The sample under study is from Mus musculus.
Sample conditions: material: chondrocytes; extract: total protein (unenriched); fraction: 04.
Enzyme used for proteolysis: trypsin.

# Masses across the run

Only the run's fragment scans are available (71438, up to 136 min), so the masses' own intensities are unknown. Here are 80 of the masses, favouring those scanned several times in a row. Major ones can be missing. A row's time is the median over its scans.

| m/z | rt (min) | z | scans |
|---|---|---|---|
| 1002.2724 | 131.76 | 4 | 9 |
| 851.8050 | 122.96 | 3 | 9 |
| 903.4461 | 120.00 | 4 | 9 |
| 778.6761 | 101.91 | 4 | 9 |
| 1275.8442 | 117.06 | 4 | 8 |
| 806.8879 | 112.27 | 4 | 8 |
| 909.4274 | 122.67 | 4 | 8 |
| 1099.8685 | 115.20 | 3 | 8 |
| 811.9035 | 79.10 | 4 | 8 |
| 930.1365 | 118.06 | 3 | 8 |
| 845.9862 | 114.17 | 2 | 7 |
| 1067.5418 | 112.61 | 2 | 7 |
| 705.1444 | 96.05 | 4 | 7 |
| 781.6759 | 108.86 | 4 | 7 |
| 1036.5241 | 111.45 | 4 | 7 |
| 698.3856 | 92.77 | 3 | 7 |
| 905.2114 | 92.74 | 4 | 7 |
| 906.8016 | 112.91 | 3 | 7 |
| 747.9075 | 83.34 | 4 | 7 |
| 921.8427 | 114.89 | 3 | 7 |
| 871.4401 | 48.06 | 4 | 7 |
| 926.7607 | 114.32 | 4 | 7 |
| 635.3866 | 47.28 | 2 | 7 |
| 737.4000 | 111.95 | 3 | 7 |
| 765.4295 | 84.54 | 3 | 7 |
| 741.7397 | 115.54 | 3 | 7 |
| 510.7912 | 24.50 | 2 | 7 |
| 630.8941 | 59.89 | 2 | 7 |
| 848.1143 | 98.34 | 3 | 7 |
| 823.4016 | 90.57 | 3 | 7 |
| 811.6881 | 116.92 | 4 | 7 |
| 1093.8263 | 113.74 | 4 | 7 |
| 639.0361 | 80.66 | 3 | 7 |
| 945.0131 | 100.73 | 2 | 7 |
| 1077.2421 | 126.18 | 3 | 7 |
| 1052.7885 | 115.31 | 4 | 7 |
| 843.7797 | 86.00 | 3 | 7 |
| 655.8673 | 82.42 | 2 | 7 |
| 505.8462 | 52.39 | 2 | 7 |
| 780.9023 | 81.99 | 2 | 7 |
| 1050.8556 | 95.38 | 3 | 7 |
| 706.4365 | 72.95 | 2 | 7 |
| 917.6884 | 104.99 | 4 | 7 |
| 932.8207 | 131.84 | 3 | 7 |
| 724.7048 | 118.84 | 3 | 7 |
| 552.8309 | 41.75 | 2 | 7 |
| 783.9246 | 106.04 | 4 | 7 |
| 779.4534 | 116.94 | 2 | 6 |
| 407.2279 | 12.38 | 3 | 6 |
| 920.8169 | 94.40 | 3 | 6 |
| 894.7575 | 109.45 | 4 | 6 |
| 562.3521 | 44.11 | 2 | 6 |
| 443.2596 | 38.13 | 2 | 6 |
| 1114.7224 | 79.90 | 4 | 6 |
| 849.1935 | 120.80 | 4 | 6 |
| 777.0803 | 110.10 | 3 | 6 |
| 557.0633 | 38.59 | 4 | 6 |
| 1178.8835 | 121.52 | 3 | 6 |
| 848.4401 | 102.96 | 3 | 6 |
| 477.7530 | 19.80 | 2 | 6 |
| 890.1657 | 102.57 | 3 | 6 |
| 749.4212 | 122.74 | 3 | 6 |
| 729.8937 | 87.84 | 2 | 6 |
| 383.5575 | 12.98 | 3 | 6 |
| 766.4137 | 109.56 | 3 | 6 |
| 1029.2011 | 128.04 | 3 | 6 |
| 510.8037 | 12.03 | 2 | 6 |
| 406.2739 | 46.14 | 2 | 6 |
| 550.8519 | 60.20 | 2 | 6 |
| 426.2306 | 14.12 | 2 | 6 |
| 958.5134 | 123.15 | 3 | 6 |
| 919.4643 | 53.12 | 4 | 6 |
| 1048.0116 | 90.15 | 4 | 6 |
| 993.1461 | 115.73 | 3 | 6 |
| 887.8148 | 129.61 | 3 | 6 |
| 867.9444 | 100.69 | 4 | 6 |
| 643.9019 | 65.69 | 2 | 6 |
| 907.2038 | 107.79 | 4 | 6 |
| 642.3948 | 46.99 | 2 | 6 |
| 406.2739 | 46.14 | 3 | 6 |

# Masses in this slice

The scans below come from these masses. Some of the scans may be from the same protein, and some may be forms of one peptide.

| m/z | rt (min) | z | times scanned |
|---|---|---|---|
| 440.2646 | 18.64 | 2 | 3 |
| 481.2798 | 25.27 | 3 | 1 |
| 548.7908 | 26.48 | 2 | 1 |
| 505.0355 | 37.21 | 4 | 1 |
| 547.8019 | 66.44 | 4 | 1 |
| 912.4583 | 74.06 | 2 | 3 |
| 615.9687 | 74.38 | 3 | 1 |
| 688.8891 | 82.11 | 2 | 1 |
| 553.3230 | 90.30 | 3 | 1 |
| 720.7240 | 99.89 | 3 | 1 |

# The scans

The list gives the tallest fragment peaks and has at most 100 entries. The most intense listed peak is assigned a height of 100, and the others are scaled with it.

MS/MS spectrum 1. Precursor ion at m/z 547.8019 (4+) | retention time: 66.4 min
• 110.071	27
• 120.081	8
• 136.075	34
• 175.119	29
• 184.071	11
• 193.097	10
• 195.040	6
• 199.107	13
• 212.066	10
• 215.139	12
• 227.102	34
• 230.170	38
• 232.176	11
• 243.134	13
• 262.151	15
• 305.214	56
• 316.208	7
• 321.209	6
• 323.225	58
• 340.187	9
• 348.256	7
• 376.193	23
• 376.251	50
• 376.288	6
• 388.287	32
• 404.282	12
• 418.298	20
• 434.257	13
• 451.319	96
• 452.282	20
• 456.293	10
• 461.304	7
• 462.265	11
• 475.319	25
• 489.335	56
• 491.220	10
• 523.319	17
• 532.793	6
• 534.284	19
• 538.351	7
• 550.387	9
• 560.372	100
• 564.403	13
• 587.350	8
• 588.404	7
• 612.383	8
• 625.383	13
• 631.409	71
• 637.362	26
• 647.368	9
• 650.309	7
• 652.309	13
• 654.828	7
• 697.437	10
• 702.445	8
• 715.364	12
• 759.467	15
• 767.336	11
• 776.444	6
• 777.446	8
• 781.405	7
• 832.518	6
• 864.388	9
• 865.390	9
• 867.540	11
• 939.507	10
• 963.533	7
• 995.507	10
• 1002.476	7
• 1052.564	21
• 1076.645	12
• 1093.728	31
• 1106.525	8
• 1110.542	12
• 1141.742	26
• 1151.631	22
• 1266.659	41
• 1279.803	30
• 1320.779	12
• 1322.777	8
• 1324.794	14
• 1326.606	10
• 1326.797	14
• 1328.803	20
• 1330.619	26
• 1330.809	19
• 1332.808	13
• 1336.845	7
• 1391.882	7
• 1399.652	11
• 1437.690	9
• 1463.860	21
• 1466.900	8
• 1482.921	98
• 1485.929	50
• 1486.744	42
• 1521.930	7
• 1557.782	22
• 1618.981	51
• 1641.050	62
Candidate: [TMTpro]-ALAAAGYDVEK[TMTpro]N[Deamidated]NSR (good, 95%)
Protein: Histone H1.3 (H1-3, P43277) (or a close relative)
Fragment annotation: 560.37 b3+; 631.41 b4+; 489.34 b2+; 305.21 cleaved tag; 376.25 b1+; 1486.74 y10+; 1266.66 y8+; 136.08 imm Y; 175.12 y1+; 376.19 y3+; 1151.63 y7+; 1557.78 y11+; 1052.56 y6+; 759.47 b6+; 262.15 y2+; 715.36 y9++; 462.27 y5++; 491.22 y4+; 702.45 b5+; 348.26 a1+; 776.44 int(DVEK[TMTpro])

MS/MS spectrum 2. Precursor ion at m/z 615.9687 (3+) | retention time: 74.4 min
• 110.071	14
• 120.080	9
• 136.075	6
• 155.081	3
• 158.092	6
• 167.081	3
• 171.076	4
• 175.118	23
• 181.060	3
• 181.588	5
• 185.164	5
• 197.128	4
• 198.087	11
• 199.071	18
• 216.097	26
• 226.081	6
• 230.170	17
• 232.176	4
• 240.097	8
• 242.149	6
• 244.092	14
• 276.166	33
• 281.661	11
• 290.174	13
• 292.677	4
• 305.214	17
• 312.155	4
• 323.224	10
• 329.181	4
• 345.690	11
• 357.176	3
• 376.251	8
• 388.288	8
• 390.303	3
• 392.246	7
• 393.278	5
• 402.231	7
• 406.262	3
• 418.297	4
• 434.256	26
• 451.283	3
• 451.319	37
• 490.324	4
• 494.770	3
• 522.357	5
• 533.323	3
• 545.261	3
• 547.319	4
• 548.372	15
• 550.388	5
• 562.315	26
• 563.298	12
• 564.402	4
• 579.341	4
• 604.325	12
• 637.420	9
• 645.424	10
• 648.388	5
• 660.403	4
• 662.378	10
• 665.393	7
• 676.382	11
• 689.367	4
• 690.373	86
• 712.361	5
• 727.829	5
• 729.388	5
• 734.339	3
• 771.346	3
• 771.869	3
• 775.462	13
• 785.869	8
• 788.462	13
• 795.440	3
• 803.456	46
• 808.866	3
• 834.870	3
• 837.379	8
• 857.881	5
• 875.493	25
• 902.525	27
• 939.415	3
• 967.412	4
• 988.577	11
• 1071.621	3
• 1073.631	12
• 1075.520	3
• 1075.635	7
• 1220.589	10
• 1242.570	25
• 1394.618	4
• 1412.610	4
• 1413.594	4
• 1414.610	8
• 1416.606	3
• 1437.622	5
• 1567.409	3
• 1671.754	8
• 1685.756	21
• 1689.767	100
Candidate: [TMTpro]-SPDFTNENPLETR, carrying a sodium ion in place of a proton (+21.982 Da) at an undetermined site (tentative, 40%) / none of these (tentative, 60%)
Protein: Sodium/potassium-transporting ATPase subunit alpha-1 (Atp1a1, Q8VDN2), if the peptide is right
Fragment annotation: 276.17 y2+; 1242.57 y10+; 175.12 y1+; 305.21 cleaved tag; 604.33 b3+; 120.08 imm F; 392.25 b1+; 158.09 y1-NH3+; 727.83 y12++; 1437.62 y12-NH3+; 729.39 y6+; 712.36 y6-NH3+

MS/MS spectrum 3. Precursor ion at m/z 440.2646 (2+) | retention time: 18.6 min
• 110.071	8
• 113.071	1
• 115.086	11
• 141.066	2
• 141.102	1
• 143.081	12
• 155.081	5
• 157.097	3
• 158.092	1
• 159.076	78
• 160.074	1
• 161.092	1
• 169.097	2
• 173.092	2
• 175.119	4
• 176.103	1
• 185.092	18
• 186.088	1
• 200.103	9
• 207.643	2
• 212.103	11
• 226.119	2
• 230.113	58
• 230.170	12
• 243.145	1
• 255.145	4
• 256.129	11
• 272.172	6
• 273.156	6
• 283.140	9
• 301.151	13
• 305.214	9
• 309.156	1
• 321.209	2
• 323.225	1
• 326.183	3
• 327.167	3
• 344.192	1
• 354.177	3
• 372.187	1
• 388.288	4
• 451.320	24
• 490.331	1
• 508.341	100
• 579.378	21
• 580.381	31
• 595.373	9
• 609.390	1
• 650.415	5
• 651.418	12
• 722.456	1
Candidate: TGAAAGK[TMTpro] (good, 95%)
Protein: Histone H1.3 (H1-3, P43277)
Fragment annotation: 508.34 y2+; 159.08 b2+; 230.11 b3+; 451.32 y1+; 579.38 y3+; 301.15 b4+; 143.08 int(AA); 115.09 int(AA-CO); 212.10 b3-H2O+; 305.21 cleaved tag; 200.10 int(GAA); 283.14 b4-H2O+; 273.16 a4+; 650.42 y4+; 354.18 b5-H2O+; 141.07 b2-H2O+; 372.19 b5+; 490.33 y2-H2O+; 344.19 a5+

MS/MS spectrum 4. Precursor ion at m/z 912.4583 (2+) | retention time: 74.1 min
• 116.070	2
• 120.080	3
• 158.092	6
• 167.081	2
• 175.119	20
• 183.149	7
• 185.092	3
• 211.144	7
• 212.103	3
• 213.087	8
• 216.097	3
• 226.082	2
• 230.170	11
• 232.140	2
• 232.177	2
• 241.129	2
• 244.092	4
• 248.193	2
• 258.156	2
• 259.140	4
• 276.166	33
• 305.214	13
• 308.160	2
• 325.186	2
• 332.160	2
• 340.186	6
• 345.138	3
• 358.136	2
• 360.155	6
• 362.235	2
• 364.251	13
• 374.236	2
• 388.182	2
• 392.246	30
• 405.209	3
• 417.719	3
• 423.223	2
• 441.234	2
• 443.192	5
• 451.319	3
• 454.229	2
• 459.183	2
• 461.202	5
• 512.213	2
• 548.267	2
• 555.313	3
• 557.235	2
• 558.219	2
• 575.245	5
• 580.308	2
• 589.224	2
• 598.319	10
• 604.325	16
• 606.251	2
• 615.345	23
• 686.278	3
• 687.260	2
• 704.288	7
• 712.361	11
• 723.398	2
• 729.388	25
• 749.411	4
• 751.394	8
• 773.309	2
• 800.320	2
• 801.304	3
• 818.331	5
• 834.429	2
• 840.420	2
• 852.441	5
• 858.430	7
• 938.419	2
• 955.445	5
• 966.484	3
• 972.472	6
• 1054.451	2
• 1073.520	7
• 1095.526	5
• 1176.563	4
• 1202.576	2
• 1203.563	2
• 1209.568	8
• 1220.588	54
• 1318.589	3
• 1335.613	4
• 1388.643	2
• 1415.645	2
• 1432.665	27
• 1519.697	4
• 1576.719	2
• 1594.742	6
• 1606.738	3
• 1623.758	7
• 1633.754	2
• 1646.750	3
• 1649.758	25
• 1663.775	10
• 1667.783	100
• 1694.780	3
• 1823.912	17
Candidate: [TMTpro]-SPDFTNENPLETR (firm, 99%)
Protein: Sodium/potassium-transporting ATPase subunit alpha-1 (Atp1a1, Q8VDN2)
Fragment annotation: 1220.59 y10+; 276.17 y2+; 392.25 b1+; 1432.67 y12+; 729.39 y6+; 615.35 y5+; 175.12 y1+; 1823.91 precursor+; 604.33 b3+; 364.25 a1+; 305.21 cleaved tag; 712.36 y6-NH3+; 598.32 y5-NH3+; 751.39 b4+; 213.09 int(PD); 1209.57 b8+; 183.15 int(PL-CO); 1073.52 y9+; 704.29 int(PDFTNE); 211.14 int(PL); 858.43 y7+; 340.19 int(PLE); 158.09 y1-NH3+; 972.47 y8+; 360.16 int(PDF); 852.44 b5+; 955.45 y8-NH3+; 461.20 int(PDFT); 1095.53 b7+; 575.25 int(PDFTN); 259.14 y2-NH3+; 244.09 int(NE); 1335.61 y11+; 966.48 b6+; 120.08 imm F; 185.09 int(PD-CO); 1318.59 y11-NH3+; 216.10 int(TN); 405.21 y3+; 345.14 int(TNE); 212.10 int(NP); 1202.58 y10-H2O+; 325.19 int(NPL); 441.23 int(PLET); 358.14 int(NEN); 454.23 int(ENPL); 834.43 b5-H2O+; 1203.56 y10-NH3+; 258.16 y2-H2O+; 723.40 a4+; 388.18 y3-NH3+; 840.42 y7-H2O+; 459.18 int(TNEN); 226.08 int(NE-H2O); 1415.65 y12-NH3+

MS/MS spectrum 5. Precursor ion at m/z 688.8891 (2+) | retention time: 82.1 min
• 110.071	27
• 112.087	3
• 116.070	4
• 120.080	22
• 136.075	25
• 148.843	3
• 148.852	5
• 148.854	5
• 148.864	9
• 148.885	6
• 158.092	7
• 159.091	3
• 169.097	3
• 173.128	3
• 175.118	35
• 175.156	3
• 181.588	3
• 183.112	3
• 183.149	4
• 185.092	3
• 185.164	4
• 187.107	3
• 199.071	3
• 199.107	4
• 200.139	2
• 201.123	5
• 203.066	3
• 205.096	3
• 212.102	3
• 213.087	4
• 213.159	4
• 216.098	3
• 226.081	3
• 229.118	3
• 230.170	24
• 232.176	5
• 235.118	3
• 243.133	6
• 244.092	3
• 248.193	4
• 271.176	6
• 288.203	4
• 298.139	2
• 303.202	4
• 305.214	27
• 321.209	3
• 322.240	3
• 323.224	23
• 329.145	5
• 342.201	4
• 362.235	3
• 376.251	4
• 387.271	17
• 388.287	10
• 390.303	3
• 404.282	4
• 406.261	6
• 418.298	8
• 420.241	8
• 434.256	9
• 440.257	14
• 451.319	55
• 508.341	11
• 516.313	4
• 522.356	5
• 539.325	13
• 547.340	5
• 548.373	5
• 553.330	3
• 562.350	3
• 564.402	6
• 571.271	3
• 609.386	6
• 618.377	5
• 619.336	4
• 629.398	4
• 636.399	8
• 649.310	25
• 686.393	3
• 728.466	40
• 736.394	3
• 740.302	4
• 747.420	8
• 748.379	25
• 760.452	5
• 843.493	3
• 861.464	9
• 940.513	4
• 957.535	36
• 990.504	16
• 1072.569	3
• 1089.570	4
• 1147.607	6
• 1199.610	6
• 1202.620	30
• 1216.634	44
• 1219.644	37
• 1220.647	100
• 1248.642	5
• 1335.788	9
Candidate: [TMTpro]-DNDVIEVLR (firm, 99%)
Protein: Bis(monoacylglycero)phosphate synthase CLN5 (Cln5, Q3UMW8)
Fragment annotation: 728.47 y6+; 957.54 y8+; 175.12 y1+; 305.21 cleaved tag; 649.31 b3+; 748.38 b4+; 387.27 y3+; 990.50 b6+; 861.46 b5+; 420.24 b1+; 158.09 y1-NH3+; 271.18 y2-NH3+; 329.15 int(NDV); 940.51 y8-NH3+; 516.31 y4+; 342.20 int(VIE); 1089.57 b7+; 288.20 y2+; 629.40 y5+; 843.49 y7+; 112.09 imm R-NH3

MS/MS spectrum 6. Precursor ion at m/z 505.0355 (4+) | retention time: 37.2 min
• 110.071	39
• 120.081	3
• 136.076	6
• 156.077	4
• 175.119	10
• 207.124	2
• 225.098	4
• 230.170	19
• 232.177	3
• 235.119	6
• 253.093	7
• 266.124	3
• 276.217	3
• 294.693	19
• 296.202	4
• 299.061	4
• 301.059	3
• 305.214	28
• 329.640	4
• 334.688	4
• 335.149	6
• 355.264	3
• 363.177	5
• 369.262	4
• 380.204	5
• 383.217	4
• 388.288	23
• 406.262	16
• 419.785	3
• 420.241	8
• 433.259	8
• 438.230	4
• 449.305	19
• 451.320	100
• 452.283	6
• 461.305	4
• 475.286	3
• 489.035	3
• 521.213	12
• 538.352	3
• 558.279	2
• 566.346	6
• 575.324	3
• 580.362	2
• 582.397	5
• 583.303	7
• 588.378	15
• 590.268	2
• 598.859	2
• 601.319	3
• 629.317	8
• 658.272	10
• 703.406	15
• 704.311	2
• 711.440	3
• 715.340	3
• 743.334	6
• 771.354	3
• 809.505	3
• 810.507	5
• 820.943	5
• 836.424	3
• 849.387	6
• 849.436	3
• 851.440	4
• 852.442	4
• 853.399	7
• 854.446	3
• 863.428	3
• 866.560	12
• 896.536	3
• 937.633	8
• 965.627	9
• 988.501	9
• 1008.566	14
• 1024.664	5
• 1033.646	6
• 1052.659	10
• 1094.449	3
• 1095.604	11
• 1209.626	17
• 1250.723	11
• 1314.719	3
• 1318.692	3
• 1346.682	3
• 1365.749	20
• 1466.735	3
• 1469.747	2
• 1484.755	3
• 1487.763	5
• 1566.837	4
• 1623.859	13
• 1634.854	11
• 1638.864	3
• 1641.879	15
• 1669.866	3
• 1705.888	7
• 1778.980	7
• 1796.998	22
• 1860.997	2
Candidate: [TMTpro]-K[TMTpro]EVSM[Oxidation]DDHK[TMTpro] (firm, 99%)
Protein: Sodium/potassium-transporting ATPase subunit alpha-1 (Atp1a1, Q8VDN2)
Fragment annotation: 451.32 y1+; 110.07 imm H; 305.21 cleaved tag; 1365.75 b7-CH4SO+; 294.69 y2++; 588.38 y2+; 703.41 y3+; 866.56 b2+; 1250.72 b6-CH4SO+; 1052.66 b4+; 965.63 b3+; 988.50 y6-CH4SO+; 937.63 a3+; 1024.66 a4+; 369.26 b1++; 489.04 precursor-CH4SO++++; 1314.72 b6+
Looks chimeric with: [TMTpro]-DYC[Carbamidomethyl]IHGEC[Carbamidomethyl]R (3+), giving 175.12 y1+; 335.15 y2+; 521.21 y4+; 583.30 b2+; 658.27 y5+; 743.33 b3+; 771.35 y6+; 1094.45 y8+

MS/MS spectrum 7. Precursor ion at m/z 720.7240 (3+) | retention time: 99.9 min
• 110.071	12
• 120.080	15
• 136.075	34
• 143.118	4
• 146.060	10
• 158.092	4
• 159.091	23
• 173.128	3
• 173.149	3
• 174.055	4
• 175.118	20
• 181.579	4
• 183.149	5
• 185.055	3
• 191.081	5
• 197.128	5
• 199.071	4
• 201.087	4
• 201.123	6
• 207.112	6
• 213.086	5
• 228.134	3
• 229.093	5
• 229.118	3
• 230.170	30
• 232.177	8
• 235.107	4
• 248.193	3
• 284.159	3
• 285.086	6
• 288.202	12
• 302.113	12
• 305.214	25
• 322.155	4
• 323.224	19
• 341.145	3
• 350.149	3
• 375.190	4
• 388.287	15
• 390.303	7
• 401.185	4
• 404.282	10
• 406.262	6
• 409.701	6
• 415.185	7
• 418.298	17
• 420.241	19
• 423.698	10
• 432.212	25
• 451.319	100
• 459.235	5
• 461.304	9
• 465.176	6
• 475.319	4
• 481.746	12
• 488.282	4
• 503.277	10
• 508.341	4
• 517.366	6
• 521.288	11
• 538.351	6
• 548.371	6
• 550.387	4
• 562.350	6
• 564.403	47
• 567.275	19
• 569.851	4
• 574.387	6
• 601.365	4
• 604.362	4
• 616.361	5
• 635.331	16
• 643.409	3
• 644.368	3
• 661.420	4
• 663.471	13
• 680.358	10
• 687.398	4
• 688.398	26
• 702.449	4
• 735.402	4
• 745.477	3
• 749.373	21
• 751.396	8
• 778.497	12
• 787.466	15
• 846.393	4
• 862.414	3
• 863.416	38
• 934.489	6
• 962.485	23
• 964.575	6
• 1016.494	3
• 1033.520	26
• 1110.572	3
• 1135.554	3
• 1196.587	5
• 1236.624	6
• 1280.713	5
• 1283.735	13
Candidate: [TMTpro]-DTNNNVAYWDVLK[TMTpro] (firm, 99%)
Protein: WD repeat-containing protein 48 (Wdr48, Q8BH57)
Fragment annotation: 451.32 y1+; 564.40 y2+; 863.42 b5+; 136.08 imm Y; 1033.52 b7+; 305.21 cleaved tag; 159.09 imm W; 962.49 b6+; 749.37 b4+; 420.24 b1+; 635.33 b3+; 663.47 y3+; 778.50 y4+; 302.11 int(WD); 521.29 b2+; 503.28 b2-H2O+; 207.11 int(AY-CO); 964.58 y5+; 465.18 int(YWD); 934.49 a6+; 1196.59 b8+; 229.09 int(NN); 1280.71 y8-NH3+; 846.39 b5-NH3+; 322.16 int(YW-CO); 235.11 int(AY); 350.15 int(YW); 1016.49 b7-NH3+

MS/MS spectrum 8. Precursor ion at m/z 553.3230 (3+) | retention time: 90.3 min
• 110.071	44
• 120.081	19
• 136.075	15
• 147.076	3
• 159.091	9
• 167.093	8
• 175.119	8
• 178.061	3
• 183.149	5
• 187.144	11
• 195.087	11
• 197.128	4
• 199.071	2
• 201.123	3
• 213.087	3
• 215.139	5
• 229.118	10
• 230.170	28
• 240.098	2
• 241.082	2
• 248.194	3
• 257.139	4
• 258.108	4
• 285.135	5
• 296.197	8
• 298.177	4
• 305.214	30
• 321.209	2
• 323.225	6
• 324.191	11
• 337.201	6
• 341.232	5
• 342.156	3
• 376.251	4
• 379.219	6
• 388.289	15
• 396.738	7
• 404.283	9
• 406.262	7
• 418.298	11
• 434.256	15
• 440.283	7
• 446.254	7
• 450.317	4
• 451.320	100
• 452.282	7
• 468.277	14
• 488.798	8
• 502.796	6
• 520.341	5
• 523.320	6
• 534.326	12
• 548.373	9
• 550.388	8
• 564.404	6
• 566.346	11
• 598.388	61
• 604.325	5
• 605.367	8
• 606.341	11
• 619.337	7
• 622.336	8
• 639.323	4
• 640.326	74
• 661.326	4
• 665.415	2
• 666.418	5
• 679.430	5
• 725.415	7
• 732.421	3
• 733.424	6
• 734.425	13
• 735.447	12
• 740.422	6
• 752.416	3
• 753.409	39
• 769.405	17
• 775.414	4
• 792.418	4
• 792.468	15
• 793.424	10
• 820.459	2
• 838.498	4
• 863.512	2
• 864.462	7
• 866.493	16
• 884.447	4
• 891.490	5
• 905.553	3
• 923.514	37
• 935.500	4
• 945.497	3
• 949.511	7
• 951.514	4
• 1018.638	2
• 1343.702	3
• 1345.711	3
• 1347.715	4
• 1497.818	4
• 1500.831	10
Candidate: [TMTpro]-YGDLLGHFK[TMTpro] (firm, 99%)
Protein: Bis(monoacylglycero)phosphate synthase CLN5 (Cln5, Q3UMW8)
Fragment annotation: 451.32 y1+; 640.33 b3+; 598.39 y2+; 110.07 imm H; 753.41 b4+; 923.51 b6+; 305.21 cleaved tag; 120.08 imm F; 866.49 b5+; 136.08 imm Y; 792.47 y4+; 468.28 b1+; 735.45 y3+; 195.09 int(GH); 229.12 int(DL); 167.09 int(GH-CO); 396.74 y4++; 440.28 a1+; 725.42 a4+; 604.33 b8++; 285.14 int(HF); 838.50 a5+; 257.14 int(HF-CO); 342.16 int(GHF); 905.55 y5+; 201.12 int(DL-CO); 1018.64 y6+
Looks chimeric with: [TMTpro]-EATWVVDVK[TMTpro] (3+), giving 550.39 y2+; 606.34 b3+; 665.42 y3+; 792.42 b4+; 891.49 b5+

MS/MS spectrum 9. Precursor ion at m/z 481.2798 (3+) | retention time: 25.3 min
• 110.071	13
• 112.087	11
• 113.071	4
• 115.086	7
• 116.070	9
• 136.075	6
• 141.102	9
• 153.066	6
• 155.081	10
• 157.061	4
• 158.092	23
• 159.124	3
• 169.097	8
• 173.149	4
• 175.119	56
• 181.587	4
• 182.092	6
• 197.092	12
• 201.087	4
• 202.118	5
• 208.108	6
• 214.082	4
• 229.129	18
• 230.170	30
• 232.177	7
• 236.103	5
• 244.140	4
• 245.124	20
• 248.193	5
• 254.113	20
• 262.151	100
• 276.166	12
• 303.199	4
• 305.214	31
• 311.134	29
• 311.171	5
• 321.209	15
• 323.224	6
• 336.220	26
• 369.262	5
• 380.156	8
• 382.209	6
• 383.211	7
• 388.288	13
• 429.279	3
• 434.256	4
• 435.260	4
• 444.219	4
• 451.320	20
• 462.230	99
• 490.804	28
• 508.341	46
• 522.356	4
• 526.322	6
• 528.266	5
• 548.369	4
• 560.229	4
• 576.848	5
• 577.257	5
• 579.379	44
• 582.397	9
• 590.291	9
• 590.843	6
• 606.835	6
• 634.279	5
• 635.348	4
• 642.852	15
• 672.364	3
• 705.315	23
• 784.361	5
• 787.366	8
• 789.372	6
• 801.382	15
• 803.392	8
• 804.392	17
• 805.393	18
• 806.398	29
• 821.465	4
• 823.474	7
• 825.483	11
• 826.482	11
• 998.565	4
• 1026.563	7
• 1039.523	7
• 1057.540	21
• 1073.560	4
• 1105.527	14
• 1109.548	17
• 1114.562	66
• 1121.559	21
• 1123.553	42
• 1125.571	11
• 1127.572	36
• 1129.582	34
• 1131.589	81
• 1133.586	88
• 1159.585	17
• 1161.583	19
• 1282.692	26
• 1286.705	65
Candidate: [TMTpro]-K[TMTpro]AGDAESR (firm, 99%)
Protein: Integrin-binding sialoprotein (Ibsp, Q61711)
Fragment annotation: 262.15 y2+; 462.23 y4+; 175.12 y1+; 305.21 cleaved tag; 490.80 b4++; 158.09 y1-NH3+; 705.32 y7+; 245.12 y2-NH3+; 112.09 imm R-NH3; 590.84 b6++; 526.32 b5++; 577.26 y5+; 634.28 y6+; 369.26 b1++; 244.14 y2-H2O+; 560.23 y5-NH3+; 444.22 y4-H2O+

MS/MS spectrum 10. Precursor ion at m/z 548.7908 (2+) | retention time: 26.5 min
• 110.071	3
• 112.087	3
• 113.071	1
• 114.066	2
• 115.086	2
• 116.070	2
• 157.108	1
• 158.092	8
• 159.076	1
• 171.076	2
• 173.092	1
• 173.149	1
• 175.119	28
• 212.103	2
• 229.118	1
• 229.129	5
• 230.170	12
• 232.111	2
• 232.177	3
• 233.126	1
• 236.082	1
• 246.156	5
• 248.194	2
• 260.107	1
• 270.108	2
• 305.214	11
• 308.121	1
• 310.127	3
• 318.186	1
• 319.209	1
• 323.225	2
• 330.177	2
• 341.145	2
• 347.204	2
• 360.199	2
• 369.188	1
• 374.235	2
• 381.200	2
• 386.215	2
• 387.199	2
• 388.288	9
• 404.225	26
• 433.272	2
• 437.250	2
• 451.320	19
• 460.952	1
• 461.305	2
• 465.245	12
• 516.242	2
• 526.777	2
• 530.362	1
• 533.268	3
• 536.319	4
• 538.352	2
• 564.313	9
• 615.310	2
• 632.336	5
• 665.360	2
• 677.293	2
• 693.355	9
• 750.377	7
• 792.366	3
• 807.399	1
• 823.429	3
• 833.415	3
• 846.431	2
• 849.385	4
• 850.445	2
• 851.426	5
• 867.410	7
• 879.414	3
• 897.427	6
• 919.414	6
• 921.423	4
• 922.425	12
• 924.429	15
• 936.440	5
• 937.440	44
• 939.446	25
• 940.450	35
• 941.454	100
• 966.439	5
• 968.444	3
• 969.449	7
Candidate: [TMTpro]-C[Carbamidomethyl]VEGTAR (firm, 99%)
Protein: Sodium/potassium-transporting ATPase subunit alpha-1 (Atp1a1, Q8VDN2) (or a close relative)
Fragment annotation: 175.12 y1+; 404.23 y4+; 465.25 b1+; 305.21 cleaved tag; 564.31 b2+; 693.36 b3+; 158.09 y1-NH3+; 750.38 b4+; 229.13 y2-NH3+; 246.16 y2+; 632.34 y6+; 851.43 b5+; 536.32 a2+; 112.09 imm R-NH3; 823.43 a5+; 533.27 y5+; 833.42 b5-H2O+; 387.20 y4-NH3+; 437.25 a1+; 516.24 y5-NH3+; 347.20 y3+; 665.36 a3+; 330.18 y3-NH3+; 386.22 y4-H2O+; 615.31 y6-NH3+; 157.11 y1-H2O+

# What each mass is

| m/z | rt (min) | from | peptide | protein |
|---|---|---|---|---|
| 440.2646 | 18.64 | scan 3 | TGAAAGK[TMTpro] | H1-3 |
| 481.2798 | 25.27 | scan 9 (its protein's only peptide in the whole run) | [TMTpro]-K[TMTpro]AGDAESR | Ibsp (rests on one peptide) |
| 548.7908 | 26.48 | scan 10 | [TMTpro]-C[Carbamidomethyl]VEGTAR | Atp1a1 (or a close relative) |
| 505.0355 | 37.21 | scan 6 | [TMTpro]-K[TMTpro]EVSM[Oxidation]DDHK[TMTpro] | Atp1a1 |
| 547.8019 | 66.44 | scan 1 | [TMTpro]-ALAAAGYDVEK[TMTpro]N[Deamidated]NSR | H1-3 (or a close relative) |
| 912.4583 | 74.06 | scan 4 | [TMTpro]-SPDFTNENPLETR | Atp1a1 |
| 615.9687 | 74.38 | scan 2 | [TMTpro]-SPDFTNENPLETR, carrying a sodium ion in place of a proton (+21.982 Da) at an undetermined site (only a guess) | Atp1a1, if the peptide is right |
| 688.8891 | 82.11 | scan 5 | [TMTpro]-DNDVIEVLR | Cln5 |
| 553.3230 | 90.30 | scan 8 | [TMTpro]-YGDLLGHFK[TMTpro] | Cln5 |
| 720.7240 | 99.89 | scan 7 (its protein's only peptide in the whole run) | [TMTpro]-DTNNNVAYWDVLK[TMTpro] | Wdr48 (rests on one peptide) |

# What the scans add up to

- Scans 1 and 3: 2 peptides of Histone H1.3 (H1-3, P43277). These scans cover residues 27-33 and 66-80 of its 221 residues. 1 of the peptides could also come from a close relative.
- Scans 4, 6 and 10: 3 peptides of Sodium/potassium-transporting ATPase subunit alpha-1 (Atp1a1, Q8VDN2). These scans cover residues 37-45, 228-240 and 249-255 of its 1023 residues. 1 of the peptides could also come from a close relative. Scan 2 may belong here too.
- Scans 5 and 8: 2 peptides of Bis(monoacylglycero)phosphate synthase CLN5 (Cln5, Q3UMW8). These scans cover residues 71-79 and 89-97 of its 341 residues.